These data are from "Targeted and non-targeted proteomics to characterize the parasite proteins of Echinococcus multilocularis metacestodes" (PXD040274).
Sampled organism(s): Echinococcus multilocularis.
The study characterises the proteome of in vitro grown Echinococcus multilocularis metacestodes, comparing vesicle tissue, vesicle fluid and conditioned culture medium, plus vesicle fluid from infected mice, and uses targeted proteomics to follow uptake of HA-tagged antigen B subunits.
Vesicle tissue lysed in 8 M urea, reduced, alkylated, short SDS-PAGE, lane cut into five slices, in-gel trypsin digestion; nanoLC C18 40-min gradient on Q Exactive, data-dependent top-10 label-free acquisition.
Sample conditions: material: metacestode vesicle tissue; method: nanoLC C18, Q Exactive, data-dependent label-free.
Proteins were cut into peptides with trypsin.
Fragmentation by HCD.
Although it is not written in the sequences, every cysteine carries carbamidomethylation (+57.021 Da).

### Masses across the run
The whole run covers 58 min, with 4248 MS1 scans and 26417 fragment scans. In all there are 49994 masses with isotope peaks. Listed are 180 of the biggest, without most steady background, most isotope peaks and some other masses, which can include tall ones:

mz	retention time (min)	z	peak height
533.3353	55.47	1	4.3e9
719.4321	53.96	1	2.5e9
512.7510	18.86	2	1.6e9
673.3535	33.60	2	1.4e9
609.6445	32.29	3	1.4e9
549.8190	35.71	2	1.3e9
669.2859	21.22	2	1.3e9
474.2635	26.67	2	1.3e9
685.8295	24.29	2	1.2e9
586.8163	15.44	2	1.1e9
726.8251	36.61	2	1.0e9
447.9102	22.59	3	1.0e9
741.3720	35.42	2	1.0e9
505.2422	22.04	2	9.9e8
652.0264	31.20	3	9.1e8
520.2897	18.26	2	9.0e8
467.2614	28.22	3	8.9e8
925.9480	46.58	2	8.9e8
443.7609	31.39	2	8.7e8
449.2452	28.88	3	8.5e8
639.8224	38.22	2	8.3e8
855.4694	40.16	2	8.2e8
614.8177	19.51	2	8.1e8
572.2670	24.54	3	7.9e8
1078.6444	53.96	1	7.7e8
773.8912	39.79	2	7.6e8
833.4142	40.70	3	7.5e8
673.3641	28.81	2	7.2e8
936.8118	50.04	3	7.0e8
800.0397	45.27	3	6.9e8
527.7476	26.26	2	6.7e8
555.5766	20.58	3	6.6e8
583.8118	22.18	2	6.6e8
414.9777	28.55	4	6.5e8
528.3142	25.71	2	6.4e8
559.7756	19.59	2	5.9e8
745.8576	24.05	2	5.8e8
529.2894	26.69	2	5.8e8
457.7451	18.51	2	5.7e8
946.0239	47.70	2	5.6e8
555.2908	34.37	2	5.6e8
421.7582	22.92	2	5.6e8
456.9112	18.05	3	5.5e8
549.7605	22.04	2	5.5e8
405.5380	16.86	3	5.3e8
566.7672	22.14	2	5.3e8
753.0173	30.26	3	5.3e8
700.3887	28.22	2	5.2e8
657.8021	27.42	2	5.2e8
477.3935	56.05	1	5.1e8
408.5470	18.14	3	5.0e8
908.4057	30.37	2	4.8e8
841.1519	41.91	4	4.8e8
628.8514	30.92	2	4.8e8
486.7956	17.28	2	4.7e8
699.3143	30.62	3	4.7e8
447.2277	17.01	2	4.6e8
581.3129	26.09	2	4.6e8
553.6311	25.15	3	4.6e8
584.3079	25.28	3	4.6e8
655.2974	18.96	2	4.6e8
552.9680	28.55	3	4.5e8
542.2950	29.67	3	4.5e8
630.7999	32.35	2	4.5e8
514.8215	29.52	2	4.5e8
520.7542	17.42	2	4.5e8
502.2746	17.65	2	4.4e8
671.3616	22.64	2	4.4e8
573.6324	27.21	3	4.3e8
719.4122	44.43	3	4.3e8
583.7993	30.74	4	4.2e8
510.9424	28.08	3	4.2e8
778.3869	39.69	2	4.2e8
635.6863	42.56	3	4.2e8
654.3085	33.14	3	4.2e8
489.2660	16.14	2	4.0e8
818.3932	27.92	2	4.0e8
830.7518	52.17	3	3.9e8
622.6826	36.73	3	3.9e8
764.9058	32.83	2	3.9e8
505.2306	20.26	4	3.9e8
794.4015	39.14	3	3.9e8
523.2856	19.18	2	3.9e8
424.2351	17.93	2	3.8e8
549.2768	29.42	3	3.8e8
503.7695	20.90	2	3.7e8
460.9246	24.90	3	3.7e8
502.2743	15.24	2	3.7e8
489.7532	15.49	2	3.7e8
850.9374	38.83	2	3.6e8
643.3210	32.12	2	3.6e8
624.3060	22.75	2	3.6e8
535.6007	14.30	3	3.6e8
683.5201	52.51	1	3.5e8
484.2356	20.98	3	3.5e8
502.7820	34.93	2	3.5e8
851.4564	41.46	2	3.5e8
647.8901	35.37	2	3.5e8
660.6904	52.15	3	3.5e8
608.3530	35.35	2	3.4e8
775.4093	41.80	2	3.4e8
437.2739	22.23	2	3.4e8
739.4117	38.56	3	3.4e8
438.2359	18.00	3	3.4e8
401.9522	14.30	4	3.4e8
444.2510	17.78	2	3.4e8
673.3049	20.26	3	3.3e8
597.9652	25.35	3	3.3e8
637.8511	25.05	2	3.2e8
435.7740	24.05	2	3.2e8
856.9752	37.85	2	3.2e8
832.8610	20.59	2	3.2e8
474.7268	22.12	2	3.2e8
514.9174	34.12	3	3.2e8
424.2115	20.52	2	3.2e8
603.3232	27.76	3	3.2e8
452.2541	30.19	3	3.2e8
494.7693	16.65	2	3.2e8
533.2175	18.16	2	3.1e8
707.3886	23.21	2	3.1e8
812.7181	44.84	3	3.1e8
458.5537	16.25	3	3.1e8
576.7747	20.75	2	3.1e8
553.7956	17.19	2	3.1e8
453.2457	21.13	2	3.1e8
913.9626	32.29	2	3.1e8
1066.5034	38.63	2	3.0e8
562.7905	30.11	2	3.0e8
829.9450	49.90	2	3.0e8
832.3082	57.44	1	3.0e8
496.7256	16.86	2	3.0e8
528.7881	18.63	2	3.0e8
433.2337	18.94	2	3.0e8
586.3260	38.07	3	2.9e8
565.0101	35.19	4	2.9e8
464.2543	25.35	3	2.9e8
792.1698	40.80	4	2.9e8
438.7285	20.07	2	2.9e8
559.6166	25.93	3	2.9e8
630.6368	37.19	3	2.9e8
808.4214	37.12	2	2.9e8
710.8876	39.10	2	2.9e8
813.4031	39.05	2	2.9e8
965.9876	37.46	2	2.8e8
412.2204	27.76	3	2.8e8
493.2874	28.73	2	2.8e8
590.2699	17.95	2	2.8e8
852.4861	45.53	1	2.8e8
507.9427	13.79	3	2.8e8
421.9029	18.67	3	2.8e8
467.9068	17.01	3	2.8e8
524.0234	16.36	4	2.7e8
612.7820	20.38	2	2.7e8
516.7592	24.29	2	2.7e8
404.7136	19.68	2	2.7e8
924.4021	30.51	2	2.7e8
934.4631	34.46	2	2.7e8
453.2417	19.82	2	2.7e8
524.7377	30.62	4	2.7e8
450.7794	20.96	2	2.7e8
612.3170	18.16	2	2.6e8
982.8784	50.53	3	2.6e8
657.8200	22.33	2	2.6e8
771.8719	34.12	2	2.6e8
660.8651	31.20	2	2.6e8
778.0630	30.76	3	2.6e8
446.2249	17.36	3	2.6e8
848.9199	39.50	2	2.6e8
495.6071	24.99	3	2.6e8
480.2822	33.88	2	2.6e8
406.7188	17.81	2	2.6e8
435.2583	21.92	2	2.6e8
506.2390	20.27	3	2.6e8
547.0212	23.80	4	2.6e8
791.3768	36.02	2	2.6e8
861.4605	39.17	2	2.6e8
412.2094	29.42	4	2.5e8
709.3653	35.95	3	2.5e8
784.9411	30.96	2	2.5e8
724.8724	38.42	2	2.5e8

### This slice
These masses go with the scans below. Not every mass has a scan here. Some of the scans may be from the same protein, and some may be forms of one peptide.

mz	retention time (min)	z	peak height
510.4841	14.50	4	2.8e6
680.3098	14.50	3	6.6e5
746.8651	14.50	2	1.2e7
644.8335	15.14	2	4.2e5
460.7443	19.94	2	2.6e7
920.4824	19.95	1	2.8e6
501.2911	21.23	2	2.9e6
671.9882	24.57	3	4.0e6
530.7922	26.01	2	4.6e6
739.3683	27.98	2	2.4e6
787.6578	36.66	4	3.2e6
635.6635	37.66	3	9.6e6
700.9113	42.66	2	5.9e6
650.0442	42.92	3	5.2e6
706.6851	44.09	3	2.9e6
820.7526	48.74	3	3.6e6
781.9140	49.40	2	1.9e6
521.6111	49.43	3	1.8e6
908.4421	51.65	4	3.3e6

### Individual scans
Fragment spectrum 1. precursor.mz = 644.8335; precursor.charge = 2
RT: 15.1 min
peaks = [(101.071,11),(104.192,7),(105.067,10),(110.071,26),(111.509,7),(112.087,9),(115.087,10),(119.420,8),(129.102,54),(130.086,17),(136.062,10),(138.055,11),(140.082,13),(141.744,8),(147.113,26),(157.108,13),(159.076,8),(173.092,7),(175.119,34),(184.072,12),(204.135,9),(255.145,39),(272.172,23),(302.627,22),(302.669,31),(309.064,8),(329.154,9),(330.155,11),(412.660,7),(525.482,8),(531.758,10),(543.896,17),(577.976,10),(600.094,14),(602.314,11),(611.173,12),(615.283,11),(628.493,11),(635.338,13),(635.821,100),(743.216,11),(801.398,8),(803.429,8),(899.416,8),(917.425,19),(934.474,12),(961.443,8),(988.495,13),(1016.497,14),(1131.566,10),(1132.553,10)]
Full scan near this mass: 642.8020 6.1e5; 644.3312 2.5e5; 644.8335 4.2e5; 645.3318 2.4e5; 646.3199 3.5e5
ID: RAVCGGGATSVPR at M+1
Estimated confidence: 0.90
Protein: Sec1 family domain containing protein 1 (EmuJ_000767000, A0A068Y5N2)
Labelled peaks: 112.087 R-NH3 immonium; 157.108 y1-H2O; 175.119 y1; 255.145 y2-NH3; 272.172 y2; 635.821 precursor-NH3 2+; 899.416 b10-H2O; 917.425 b10; 961.443 y10; 988.495 a11; 1016.497 b11; 1131.566 y12

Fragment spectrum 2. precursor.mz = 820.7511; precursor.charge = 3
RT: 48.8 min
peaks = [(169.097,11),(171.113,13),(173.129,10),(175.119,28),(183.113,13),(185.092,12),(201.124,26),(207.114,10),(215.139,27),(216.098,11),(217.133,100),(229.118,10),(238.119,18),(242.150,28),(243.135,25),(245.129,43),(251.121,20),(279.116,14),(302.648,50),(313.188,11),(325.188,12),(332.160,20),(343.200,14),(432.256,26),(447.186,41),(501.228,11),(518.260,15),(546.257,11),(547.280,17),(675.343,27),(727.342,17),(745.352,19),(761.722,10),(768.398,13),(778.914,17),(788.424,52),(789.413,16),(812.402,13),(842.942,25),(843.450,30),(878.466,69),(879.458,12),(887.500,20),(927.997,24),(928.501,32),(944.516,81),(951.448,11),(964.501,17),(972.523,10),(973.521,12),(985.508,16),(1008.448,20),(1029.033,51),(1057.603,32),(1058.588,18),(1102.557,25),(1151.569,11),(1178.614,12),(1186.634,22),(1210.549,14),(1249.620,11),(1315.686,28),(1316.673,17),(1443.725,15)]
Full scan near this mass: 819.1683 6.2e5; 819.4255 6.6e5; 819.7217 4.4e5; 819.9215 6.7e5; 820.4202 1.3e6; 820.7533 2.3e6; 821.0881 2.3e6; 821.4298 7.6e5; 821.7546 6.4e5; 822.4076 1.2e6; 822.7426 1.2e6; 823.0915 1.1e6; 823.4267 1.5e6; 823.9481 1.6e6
ID: ASPFSDVAGALQEELGVLQDREK at M+1
Estimated confidence: 0.99
Protein: Sec1 family domain containing protein 1 (EmuJ_000767000, A0A068Y5N2)
Labelled peaks: 238.119 b3-H2O; 242.150 internal GAL; 313.188 internal ALQ; 332.160 internal SPF; 432.256 y3; 447.186 internal PFSD; 546.257 internal PFSDV; 547.280 y4; 675.343 y5; 778.914 y13 2+; 788.424 y6; 842.942 y15 2+; 843.450 y15 2+ isotope; 878.466 y16 2+; 887.500 y7; 927.997 y17 2+; 928.501 y17 2+ isotope; 944.516 y8; 985.508 y18 2+; 1029.033 y19 2+; 1057.603 y9; 1102.557 y20 2+; 1186.634 y10; 1315.686 y11; 1443.725 y12

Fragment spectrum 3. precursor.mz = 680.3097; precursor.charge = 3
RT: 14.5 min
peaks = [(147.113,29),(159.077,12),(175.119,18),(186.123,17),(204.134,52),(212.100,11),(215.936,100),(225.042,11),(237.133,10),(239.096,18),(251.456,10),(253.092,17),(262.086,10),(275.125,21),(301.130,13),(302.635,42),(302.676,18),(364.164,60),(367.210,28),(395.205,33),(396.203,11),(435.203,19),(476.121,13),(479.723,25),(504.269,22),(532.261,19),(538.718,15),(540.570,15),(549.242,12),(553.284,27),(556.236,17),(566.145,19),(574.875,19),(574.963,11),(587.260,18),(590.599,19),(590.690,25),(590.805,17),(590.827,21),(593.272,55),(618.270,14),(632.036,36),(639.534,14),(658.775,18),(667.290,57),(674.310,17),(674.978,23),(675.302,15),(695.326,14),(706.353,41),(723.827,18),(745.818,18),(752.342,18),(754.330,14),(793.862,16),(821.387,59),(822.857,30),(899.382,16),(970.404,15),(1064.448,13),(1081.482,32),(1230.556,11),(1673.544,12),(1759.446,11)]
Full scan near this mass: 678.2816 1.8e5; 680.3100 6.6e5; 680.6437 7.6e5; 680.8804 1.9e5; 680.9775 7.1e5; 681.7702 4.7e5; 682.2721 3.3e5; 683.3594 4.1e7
ID: TGVHHYNGTNHDLGTACGK
Estimated confidence: 0.99
Protein: Large ribosomal subunit protein eL30 (A0A068Y8I1)
Labelled peaks: 147.113 y1; 159.077 b2; 186.123 y2-H2O; 204.134 y2; 237.133 internal VH; 253.092 internal HD; 275.125 internal HH; 301.130 internal HY; 364.164 y3; 367.210 a4; 395.205 b4; 435.203 y4; 479.723 y9 2+; 504.269 a5; 532.261 b5; 587.260 y11 2+; 593.272 y6; 658.775 b12-NH3 2+; 667.290 b12 2+; 674.310 precursor-H2O 3+; 695.326 b6; 706.353 y7; 723.827 b13 2+; 745.818 y14-NH3 2+; 752.342 b14 2+; 754.330 y14 2+; 793.862 b15-H2O 2+; 821.387 y8; 822.857 y15 2+; 1064.448 b10-NH3; 1081.482 b10; 1230.556 y12

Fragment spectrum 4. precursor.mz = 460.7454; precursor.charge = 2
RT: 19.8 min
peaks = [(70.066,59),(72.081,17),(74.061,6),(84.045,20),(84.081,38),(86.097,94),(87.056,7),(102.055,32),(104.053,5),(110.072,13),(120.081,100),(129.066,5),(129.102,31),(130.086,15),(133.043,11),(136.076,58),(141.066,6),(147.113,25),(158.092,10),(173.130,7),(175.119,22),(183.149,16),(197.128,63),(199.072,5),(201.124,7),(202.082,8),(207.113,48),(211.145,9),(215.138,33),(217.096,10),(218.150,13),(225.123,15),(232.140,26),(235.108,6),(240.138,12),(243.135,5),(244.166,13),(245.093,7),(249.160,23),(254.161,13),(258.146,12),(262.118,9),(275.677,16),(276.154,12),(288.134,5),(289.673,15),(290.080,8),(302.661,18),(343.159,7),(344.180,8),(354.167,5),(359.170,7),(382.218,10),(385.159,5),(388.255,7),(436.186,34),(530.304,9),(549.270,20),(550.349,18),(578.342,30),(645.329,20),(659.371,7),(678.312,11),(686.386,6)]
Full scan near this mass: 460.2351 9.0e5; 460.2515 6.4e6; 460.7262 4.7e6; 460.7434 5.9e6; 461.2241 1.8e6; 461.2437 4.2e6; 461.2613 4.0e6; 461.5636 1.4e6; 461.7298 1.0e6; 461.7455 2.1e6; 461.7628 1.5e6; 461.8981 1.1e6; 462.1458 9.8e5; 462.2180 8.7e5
ID: FNAAEAVAK
Estimated confidence: 0.99
Protein: Sec1 family domain containing protein 1 (EmuJ_000767000, A0A068Y5N2)
Labelled peaks: 72.081 V immonium; 84.045 E-H2O immonium; 84.081 K-NH3 immonium; 87.056 N immonium; 102.055 E immonium; 120.081 F immonium; 129.102 y1-H2O; 130.086 y1-NH3; 147.113 y1; 201.124 y2-NH3; 218.150 y2; 245.093 b2-NH3; 262.118 b2; 388.255 y4; 659.371 y7

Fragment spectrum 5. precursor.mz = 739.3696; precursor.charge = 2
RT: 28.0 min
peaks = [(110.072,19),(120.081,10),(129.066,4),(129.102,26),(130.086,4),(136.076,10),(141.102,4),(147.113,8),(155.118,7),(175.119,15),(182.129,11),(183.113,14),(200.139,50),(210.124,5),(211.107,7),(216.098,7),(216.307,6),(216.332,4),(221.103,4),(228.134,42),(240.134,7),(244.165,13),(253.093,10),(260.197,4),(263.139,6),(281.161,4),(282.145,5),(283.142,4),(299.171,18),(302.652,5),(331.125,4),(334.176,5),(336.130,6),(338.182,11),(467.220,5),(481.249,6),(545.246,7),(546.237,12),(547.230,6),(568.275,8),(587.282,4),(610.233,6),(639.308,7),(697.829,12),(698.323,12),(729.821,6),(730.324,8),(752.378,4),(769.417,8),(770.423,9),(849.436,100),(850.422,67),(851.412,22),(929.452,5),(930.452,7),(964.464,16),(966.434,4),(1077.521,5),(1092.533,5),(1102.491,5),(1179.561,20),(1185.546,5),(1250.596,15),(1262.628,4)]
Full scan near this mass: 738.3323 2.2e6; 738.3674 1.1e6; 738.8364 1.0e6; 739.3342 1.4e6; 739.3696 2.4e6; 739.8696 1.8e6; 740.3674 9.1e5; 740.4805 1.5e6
ID: NLASQDPLATEYR
Estimated confidence: 0.99
Protein: SNase domain containing protein (EmuJ_001073700, A0A068YLF1)
Labelled peaks: 136.076 Y immonium; 175.119 y1; 200.139 a2; 210.124 b2-H2O; 211.107 b2-NH3; 216.098 internal SQ; 228.134 b2; 281.161 b3-H2O; 282.145 b3-NH3; 299.171 b3; 331.125 internal SQD; 338.182 y2; 467.220 y3; 568.275 y4; 639.308 y5; 849.436 y7; 964.464 y8; 1092.533 y9; 1179.561 y10; 1250.596 y11

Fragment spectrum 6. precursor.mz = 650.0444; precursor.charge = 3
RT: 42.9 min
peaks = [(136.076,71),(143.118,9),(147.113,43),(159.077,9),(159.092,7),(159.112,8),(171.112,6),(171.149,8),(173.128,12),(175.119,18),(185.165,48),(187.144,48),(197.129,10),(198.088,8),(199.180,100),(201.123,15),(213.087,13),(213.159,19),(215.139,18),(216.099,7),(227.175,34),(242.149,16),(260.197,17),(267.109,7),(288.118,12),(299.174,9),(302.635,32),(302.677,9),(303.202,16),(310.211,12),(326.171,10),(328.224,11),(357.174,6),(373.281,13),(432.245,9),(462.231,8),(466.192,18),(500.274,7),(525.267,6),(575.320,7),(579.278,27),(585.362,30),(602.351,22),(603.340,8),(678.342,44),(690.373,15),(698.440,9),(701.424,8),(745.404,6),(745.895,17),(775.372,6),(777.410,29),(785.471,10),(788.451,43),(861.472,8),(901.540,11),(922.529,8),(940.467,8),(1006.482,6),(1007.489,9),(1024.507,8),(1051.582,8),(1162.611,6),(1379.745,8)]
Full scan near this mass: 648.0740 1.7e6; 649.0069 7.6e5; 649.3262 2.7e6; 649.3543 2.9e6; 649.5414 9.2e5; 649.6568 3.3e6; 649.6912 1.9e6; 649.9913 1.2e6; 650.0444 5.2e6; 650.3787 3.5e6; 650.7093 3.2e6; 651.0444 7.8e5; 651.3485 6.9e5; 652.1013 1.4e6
ID: LITLQSLQEHSLPDLLK
Estimated confidence: 0.99
Protein: Sec1 family domain containing protein 1 (EmuJ_000767000, A0A068Y5N2)
Labelled peaks: 147.113 y1; 187.144 y3 2+; 199.180 a2; 227.175 b2; 260.197 y2; 310.211 b3-H2O; 326.171 internal LPD; 328.224 b3; 373.281 y3; 585.362 y5; 690.373 y12 2+; 698.440 y6; 745.404 y13-H2O 2+; 745.895 y13-NH3 2+; 785.471 y7; 861.472 y15 2+; 922.529 y8; 1051.582 y9; 1162.611 y10-NH3; 1379.745 y12
Probable second peptide in the scan: VISAELNGNFISVAVEGVK (3+, m/z 649.36): 213.159 b2; 303.202 y3; 432.245 y4; 500.274 b5; 602.351 y6; 788.451 y8; 901.540 y9

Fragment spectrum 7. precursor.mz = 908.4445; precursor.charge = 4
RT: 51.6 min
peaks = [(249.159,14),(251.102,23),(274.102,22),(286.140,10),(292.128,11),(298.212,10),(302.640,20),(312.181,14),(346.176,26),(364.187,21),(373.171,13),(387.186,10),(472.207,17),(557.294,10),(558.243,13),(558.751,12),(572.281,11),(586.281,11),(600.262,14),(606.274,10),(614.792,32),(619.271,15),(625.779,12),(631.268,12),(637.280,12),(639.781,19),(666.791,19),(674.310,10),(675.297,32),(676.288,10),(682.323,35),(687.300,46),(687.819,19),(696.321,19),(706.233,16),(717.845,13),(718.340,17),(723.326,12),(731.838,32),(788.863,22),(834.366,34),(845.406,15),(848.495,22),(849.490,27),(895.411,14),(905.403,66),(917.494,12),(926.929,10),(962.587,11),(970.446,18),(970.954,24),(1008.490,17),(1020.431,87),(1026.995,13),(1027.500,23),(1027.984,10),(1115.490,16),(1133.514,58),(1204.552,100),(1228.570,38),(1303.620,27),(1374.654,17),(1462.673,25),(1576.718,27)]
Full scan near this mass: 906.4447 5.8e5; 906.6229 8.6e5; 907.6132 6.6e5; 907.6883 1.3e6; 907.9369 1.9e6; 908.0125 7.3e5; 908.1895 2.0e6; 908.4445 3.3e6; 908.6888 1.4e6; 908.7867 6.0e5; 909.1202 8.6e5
ID: LPTSPHNFNYGYAILSYISDAVALDAFSQCHR at M+3
Estimated confidence: 0.99
Protein: NAChR subunit ShAR1 beta2 (EmuJ_000235900, A0A087W1C9)
Labelled peaks: 251.102 internal SY; 274.102 internal SDA; 286.140 internal PTS; 292.128 y4-NH3 2+; 298.212 internal AIL; 312.181 y2; 346.176 internal LSY-H2O; 364.187 internal LSY; 373.171 internal SDAV; 387.186 internal ISDA; 472.207 y3; 558.751 y9-NH3 2+; 586.281 b10 2+; 600.262 y4; 606.274 b11-NH3 2+; 614.792 b11 2+; 687.300 y5; 696.321 b12 2+; 723.326 b13-NH3 2+; 731.838 b13 2+; 788.863 y14 2+; 834.366 y6; 845.406 y15 2+; 905.403 y7; 926.929 y16 2+; 970.446 y17 2+; 970.954 y17 2+ isotope; 1008.490 b9; 1020.431 y8; 1026.995 y18 2+; 1027.500 y18 2+ isotope; 1115.490 y9-H2O; 1133.514 y9; 1204.552 y10; 1228.570 b11; 1303.620 y11; 1374.654 y12; 1462.673 b13; 1576.718 y14

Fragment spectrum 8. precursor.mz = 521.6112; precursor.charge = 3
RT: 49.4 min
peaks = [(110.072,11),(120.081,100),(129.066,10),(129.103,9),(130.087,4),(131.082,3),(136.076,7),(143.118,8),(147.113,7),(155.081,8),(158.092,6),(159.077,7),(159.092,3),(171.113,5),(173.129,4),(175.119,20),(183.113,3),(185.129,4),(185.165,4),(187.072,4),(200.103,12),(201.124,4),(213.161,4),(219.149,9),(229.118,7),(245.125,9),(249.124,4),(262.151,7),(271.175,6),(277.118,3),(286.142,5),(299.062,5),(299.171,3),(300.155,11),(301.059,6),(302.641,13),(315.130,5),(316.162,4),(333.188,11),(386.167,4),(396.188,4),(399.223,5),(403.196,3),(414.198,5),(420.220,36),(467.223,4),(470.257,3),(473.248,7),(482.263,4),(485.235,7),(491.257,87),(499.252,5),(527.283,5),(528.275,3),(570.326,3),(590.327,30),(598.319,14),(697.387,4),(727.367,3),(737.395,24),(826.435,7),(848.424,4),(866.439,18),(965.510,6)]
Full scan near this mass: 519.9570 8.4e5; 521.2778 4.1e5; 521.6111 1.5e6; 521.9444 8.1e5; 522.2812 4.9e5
ID: AGAVDALVEFVASASR
Estimated confidence: 0.99
Protein: SNase domain containing protein (EmuJ_001073700, A0A068YLF1)
Labelled peaks: 120.081 F immonium; 129.066 b2; 131.082 internal AS-CO; 143.118 internal AV-CO; 158.092 y1-NH3; 159.077 internal AS; 171.113 internal AV; 175.119 y1; 185.129 internal AL; 185.165 internal LV-CO; 187.072 internal DA; 200.103 b3; 201.124 internal VE-CO; 213.161 internal LV; 229.118 internal VE; 245.125 y2-NH3; 249.124 internal EF-CO; 262.151 y2; 271.175 a4; 277.118 internal EF; 286.142 internal AVD; 299.171 b4; 300.155 internal DAL; 316.162 y3-NH3; 333.188 y3; 396.188 b5-H2O; 399.223 internal VDAL; 403.196 y4-NH3; 414.198 b5; 420.220 y4; 467.223 b6-H2O; 473.248 y5-H2O; 485.235 b6; 491.257 y5; 570.326 a7; 590.327 y6; 598.319 b7; 697.387 b8; 737.395 y7; 826.435 b9; 848.424 y8-H2O; 866.439 y8; 965.510 y9

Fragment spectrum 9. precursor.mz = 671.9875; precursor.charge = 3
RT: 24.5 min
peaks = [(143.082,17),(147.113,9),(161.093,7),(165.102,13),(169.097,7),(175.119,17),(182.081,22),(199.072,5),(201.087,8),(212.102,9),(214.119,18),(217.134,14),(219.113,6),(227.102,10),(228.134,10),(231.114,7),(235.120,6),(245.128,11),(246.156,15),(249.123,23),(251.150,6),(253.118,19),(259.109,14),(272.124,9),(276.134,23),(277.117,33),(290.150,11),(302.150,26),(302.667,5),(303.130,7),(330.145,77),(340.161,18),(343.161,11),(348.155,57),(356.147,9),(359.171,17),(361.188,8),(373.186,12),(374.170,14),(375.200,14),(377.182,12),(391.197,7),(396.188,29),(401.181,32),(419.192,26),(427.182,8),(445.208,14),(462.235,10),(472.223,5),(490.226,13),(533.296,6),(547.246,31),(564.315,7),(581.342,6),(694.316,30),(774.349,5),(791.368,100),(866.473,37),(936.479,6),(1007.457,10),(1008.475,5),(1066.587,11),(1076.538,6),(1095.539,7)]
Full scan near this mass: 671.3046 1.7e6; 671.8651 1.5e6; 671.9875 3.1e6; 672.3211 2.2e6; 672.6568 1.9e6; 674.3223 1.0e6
ID: KLPNQPEEASEPFGDEAR
Estimated confidence: 0.99
Protein: SNase domain containing protein (EmuJ_001073700, A0A068YLF1)
Labelled peaks: 175.119 y1; 246.156 y2; 302.150 internal PFG; 340.161 internal PNQ; 356.147 internal PEE; 374.170 internal EPF; 375.200 y3; 396.188 y7 2+; 427.182 internal PEEA; 490.226 y4; 547.246 y5; 564.315 b5-NH3; 581.342 b5; 694.316 y6; 774.349 y7-NH3; 791.368 y7; 936.479 b8; 1076.538 b10-H2O

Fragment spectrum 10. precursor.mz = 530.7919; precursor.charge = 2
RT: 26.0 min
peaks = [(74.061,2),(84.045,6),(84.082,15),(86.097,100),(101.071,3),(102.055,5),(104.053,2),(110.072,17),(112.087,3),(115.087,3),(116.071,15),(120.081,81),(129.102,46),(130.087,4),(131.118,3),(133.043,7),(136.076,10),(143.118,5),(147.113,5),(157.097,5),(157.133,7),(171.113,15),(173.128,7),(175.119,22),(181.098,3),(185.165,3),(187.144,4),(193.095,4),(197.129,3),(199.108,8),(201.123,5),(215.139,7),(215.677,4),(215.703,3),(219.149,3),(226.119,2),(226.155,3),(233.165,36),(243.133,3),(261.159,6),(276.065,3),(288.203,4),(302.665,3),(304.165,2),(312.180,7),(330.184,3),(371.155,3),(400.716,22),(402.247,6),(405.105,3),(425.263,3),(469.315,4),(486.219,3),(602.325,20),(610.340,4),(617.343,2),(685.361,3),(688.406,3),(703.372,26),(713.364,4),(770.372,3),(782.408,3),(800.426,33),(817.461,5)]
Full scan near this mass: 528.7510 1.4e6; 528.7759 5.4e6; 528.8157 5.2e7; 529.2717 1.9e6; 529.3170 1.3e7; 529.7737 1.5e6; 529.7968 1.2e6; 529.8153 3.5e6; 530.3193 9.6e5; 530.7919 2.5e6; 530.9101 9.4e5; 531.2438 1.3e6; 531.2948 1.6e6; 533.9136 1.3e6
ID: IFPTAENIR
Estimated confidence: 0.99
Protein: NAChR subunit ShAR1 beta2 (EmuJ_000235900, A0A087W1C9)
Labelled peaks: 74.061 T immonium; 84.045 E-H2O immonium; 86.097 L/I immonium; 102.055 E immonium; 112.087 R-NH3 immonium; 120.081 F immonium; 171.113 internal PT-CO; 175.119 y1; 181.098 internal PT-H2O; 199.108 internal PT; 233.165 a2; 261.159 b2; 288.203 y2; 400.716 y7 2+; 402.247 y3; 602.325 y5; 685.361 y6-H2O; 703.372 y6; 782.408 y7-H2O; 800.426 y7

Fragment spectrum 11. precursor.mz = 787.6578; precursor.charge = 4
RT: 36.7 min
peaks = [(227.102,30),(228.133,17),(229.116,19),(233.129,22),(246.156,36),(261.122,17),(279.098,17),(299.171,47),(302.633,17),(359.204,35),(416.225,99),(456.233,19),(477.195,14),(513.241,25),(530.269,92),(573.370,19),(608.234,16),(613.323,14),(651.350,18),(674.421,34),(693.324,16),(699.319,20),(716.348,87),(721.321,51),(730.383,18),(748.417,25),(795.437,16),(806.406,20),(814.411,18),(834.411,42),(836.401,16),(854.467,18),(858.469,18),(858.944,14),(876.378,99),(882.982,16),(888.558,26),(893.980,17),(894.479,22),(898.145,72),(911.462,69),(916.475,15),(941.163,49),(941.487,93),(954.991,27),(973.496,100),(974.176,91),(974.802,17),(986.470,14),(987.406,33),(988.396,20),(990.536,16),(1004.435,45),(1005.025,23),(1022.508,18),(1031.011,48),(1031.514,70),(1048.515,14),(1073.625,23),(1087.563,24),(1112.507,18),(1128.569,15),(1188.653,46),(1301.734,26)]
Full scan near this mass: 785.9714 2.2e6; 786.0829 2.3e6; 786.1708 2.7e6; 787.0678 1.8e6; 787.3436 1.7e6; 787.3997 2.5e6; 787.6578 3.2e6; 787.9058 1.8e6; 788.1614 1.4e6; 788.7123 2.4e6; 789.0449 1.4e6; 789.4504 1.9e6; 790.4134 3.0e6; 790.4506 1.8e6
ID: EVPEMSRPQQTVPRPLYQVPYLYEAR at M+1
Estimated confidence: 0.90
Protein: SNase domain containing protein (EmuJ_001073700, A0A068YLF1)
Labelled peaks: 229.116 b2; 246.156 y2; 261.122 y4-NH3 2+; 456.233 y7 2+; 651.350 y5; 730.383 y24 4+; 814.411 y6; 854.467 y21 3+; 882.982 y14 2+; 898.145 y22 3+; 911.462 y7; 941.163 y23 3+; 973.496 y24 3+; 1005.025 b17 2+

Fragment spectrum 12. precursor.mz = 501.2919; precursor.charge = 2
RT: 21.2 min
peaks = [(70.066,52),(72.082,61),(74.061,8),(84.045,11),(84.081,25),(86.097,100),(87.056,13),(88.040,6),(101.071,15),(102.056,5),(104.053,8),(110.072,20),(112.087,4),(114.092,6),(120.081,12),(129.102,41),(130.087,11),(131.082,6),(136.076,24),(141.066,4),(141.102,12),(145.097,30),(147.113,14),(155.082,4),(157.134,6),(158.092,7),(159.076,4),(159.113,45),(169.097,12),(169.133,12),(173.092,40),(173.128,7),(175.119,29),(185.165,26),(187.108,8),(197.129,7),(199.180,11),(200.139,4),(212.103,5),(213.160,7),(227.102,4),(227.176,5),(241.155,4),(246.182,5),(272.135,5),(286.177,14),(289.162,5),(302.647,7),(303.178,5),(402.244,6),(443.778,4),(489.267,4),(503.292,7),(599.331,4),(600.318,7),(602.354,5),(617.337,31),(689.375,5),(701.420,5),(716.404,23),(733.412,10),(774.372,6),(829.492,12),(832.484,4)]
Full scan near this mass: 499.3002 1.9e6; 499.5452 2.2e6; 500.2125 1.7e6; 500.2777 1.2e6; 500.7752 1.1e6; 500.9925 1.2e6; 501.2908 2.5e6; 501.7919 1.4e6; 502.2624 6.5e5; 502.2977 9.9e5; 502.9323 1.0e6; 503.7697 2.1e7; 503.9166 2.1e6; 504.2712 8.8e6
ID: TALVNTINR
Estimated confidence: 0.99
Protein: SNase domain containing protein (EmuJ_001073700, A0A068YLF1)
Labelled peaks: 72.082 V immonium; 74.061 a1; 86.097 L/I immonium; 87.056 N immonium; 112.087 R-NH3 immonium; 145.097 a2; 155.082 b2-H2O; 158.092 y1-NH3; 173.092 b2; 175.119 y1; 185.165 internal LV-CO; 213.160 internal LV; 272.135 y2-NH3; 286.177 b3; 289.162 y2; 402.244 y3; 503.292 y4; 599.331 y5-H2O; 617.337 y5; 716.404 y6; 829.492 y7

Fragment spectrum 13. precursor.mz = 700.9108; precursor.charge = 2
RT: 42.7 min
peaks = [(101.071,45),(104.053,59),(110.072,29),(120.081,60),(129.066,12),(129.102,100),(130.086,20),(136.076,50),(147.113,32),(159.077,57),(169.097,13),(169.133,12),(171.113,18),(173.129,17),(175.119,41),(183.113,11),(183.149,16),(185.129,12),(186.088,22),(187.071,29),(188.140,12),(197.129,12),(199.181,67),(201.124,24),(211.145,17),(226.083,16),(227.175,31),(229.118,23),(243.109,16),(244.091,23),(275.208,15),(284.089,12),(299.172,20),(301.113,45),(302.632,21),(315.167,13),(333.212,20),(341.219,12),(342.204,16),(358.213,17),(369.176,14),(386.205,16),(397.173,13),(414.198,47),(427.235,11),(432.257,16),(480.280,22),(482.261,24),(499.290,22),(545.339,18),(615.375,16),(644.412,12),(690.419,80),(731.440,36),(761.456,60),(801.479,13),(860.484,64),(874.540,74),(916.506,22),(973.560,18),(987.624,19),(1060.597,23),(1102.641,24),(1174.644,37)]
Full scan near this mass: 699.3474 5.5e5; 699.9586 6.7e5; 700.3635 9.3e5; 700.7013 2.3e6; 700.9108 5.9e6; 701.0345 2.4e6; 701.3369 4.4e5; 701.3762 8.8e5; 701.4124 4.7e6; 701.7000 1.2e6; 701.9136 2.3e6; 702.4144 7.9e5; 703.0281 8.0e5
ID: IGQDIIAPLFSVK
Estimated confidence: 0.99
Protein: Sec1 family domain containing protein 1 (EmuJ_000767000, A0A068Y5N2)
Labelled peaks: 101.071 Q immonium; 120.081 F immonium; 129.102 y1-H2O; 130.086 y1-NH3; 147.113 y1; 171.113 b2; 299.172 b3; 301.113 internal GQD; 333.212 y3; 342.204 internal DII; 358.213 internal PLF; 386.205 a4; 397.173 b4-NH3; 414.198 b4; 480.280 y4; 690.419 y6; 761.456 y7; 874.540 y8; 987.624 y9; 1102.641 y10

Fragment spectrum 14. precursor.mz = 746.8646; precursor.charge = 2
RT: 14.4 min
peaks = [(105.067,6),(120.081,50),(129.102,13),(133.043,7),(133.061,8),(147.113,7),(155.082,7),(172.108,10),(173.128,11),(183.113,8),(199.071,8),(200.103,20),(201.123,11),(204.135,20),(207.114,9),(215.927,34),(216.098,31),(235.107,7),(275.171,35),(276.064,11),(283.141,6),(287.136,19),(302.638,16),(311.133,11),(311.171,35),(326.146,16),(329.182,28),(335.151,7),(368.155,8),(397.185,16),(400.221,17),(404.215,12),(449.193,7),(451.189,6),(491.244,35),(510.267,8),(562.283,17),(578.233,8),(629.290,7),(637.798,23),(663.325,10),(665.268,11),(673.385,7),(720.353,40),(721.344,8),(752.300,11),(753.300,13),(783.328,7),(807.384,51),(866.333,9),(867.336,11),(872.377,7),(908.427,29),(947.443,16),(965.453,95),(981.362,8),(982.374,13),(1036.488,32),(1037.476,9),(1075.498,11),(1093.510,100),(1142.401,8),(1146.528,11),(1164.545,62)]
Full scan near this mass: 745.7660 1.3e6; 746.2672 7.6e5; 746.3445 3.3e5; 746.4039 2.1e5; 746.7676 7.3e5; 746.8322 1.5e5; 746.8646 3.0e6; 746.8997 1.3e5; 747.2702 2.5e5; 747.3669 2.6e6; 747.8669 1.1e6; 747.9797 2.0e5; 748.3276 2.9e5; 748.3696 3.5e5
ID: LSQAGAGTSGTASEAGK
Estimated confidence: 0.99
Protein: Sec1 family domain containing protein 1 (EmuJ_000767000, A0A068Y5N2)
Labelled peaks: 129.102 y1-H2O; 147.113 y1; 172.108 internal QA-CO; 173.128 a2; 183.113 b2-H2O; 200.103 internal QA; 201.123 b2; 204.135 y2; 216.098 internal SQ; 275.171 y3; 287.136 internal SQA; 311.171 b3-H2O; 329.182 b3; 400.221 b4; 404.215 y4; 491.244 y5; 510.267 b6-H2O; 562.283 y6; 637.798 y15-H2O 2+; 663.325 y7; 720.353 y8; 807.384 y9; 908.427 y10; 947.443 y11-H2O; 965.453 y11; 1036.488 y12; 1075.498 y13-H2O; 1093.510 y13; 1146.528 y14-H2O; 1164.545 y14

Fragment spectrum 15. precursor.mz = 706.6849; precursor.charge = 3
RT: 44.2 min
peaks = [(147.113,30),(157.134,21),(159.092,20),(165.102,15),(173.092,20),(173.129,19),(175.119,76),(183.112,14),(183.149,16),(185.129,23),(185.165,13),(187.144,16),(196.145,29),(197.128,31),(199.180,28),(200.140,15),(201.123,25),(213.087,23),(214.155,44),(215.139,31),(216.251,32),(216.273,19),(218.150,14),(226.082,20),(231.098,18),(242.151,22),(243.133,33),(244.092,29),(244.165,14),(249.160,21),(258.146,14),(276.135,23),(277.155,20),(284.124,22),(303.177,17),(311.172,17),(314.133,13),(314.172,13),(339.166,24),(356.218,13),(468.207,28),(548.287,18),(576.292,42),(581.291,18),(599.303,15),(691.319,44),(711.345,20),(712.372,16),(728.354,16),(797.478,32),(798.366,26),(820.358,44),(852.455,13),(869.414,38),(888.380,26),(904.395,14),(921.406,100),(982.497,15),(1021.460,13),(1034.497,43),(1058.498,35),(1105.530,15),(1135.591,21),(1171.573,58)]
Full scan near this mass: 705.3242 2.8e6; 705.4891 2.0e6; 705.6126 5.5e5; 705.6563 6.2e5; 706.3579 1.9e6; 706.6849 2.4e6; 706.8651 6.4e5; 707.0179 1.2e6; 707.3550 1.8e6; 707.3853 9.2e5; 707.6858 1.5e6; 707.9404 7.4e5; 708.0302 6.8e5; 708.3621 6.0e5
ID: ENLELLAETALTEDCIQR
Estimated confidence: 0.99
Protein: Sec1 family domain containing protein 1 (EmuJ_000767000, A0A068Y5N2)
Labelled peaks: 175.119 y1; 226.082 b2-H2O; 244.092 b2; 303.177 y2; 314.172 internal LAE; 339.166 b3-H2O; 356.218 internal LEL; 468.207 b4-H2O; 576.292 y4; 581.291 b5-H2O; 599.303 b5; 691.319 y5; 820.358 y6; 921.406 y7; 1034.497 y8; 1105.530 y9

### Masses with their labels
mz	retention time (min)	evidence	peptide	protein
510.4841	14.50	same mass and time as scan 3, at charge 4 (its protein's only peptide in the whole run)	TGVHHYNGTNHDLGTACGK	Large ribosomal subunit protein eL30 (A0A068Y8I1) (rests on one peptide)
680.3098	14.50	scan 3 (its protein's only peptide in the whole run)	TGVHHYNGTNHDLGTACGK	Large ribosomal subunit protein eL30 (A0A068Y8I1) (rests on one peptide)
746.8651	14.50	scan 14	LSQAGAGTSGTASEAGK	Sec1 family domain containing protein 1 (A0A068Y5N2)
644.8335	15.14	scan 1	RAVCGGGATSVPR at M+1	Sec1 family domain containing protein 1 (A0A068Y5N2)
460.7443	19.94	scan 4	FNAAEAVAK	Sec1 family domain containing protein 1 (A0A068Y5N2)
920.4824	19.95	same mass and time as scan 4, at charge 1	FNAAEAVAK	Sec1 family domain containing protein 1 (A0A068Y5N2)
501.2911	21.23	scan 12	TALVNTINR	SNase domain containing protein (A0A068YLF1)
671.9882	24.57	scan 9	KLPNQPEEASEPFGDEAR	SNase domain containing protein (A0A068YLF1)
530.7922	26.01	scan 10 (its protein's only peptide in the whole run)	IFPTAENIR	NAChR subunit ShAR1 beta2 (A0A087W1C9) (rests on one peptide)
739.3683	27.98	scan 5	NLASQDPLATEYR	SNase domain containing protein (A0A068YLF1)
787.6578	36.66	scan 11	EVPEMSRPQQTVPRPLYQVPYLYEAR at M+1	SNase domain containing protein (A0A068YLF1)
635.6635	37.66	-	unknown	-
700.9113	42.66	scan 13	IGQDIIAPLFSVK	Sec1 family domain containing protein 1 (A0A068Y5N2)
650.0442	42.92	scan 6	LITLQSLQEHSLPDLLK	Sec1 family domain containing protein 1 (A0A068Y5N2)
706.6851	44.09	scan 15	ENLELLAETALTEDCIQR	Sec1 family domain containing protein 1 (A0A068Y5N2)
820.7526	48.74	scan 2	ASPFSDVAGALQEELGVLQDREK at M+1	Sec1 family domain containing protein 1 (A0A068Y5N2)
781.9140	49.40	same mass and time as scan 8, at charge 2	AGAVDALVEFVASASR	SNase domain containing protein (A0A068YLF1)
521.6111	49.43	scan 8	AGAVDALVEFVASASR	SNase domain containing protein (A0A068YLF1)
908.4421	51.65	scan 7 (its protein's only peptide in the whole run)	LPTSPHNFNYGYAILSYISDAVALDAFSQCHR at M+3	NAChR subunit ShAR1 beta2 (A0A087W1C9) (rests on one peptide)

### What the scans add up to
- Scans 1, 2, 4, 6, 13, 14 and 15: 7 peptides of Sec1 family domain containing protein 1 (EmuJ_000767000, A0A068Y5N2). These scans cover residues 39-51, 113-130, 204-212, 332-354, 432-448, 540-556 and 618-630 of its 744 residues.
- Scans 5, 8, 9, 11 and 12: 5 peptides of SNase domain containing protein (EmuJ_001073700, A0A068YLF1). These scans cover residues 388-413, 538-553, 580-597, 784-792 and 868-880 of its 1008 residues.
- Scans 7 and 10: 2 peptides of NAChR subunit ShAR1 beta2 (EmuJ_000235900, A0A087W1C9). These scans cover residues 187-227 of its 504 residues.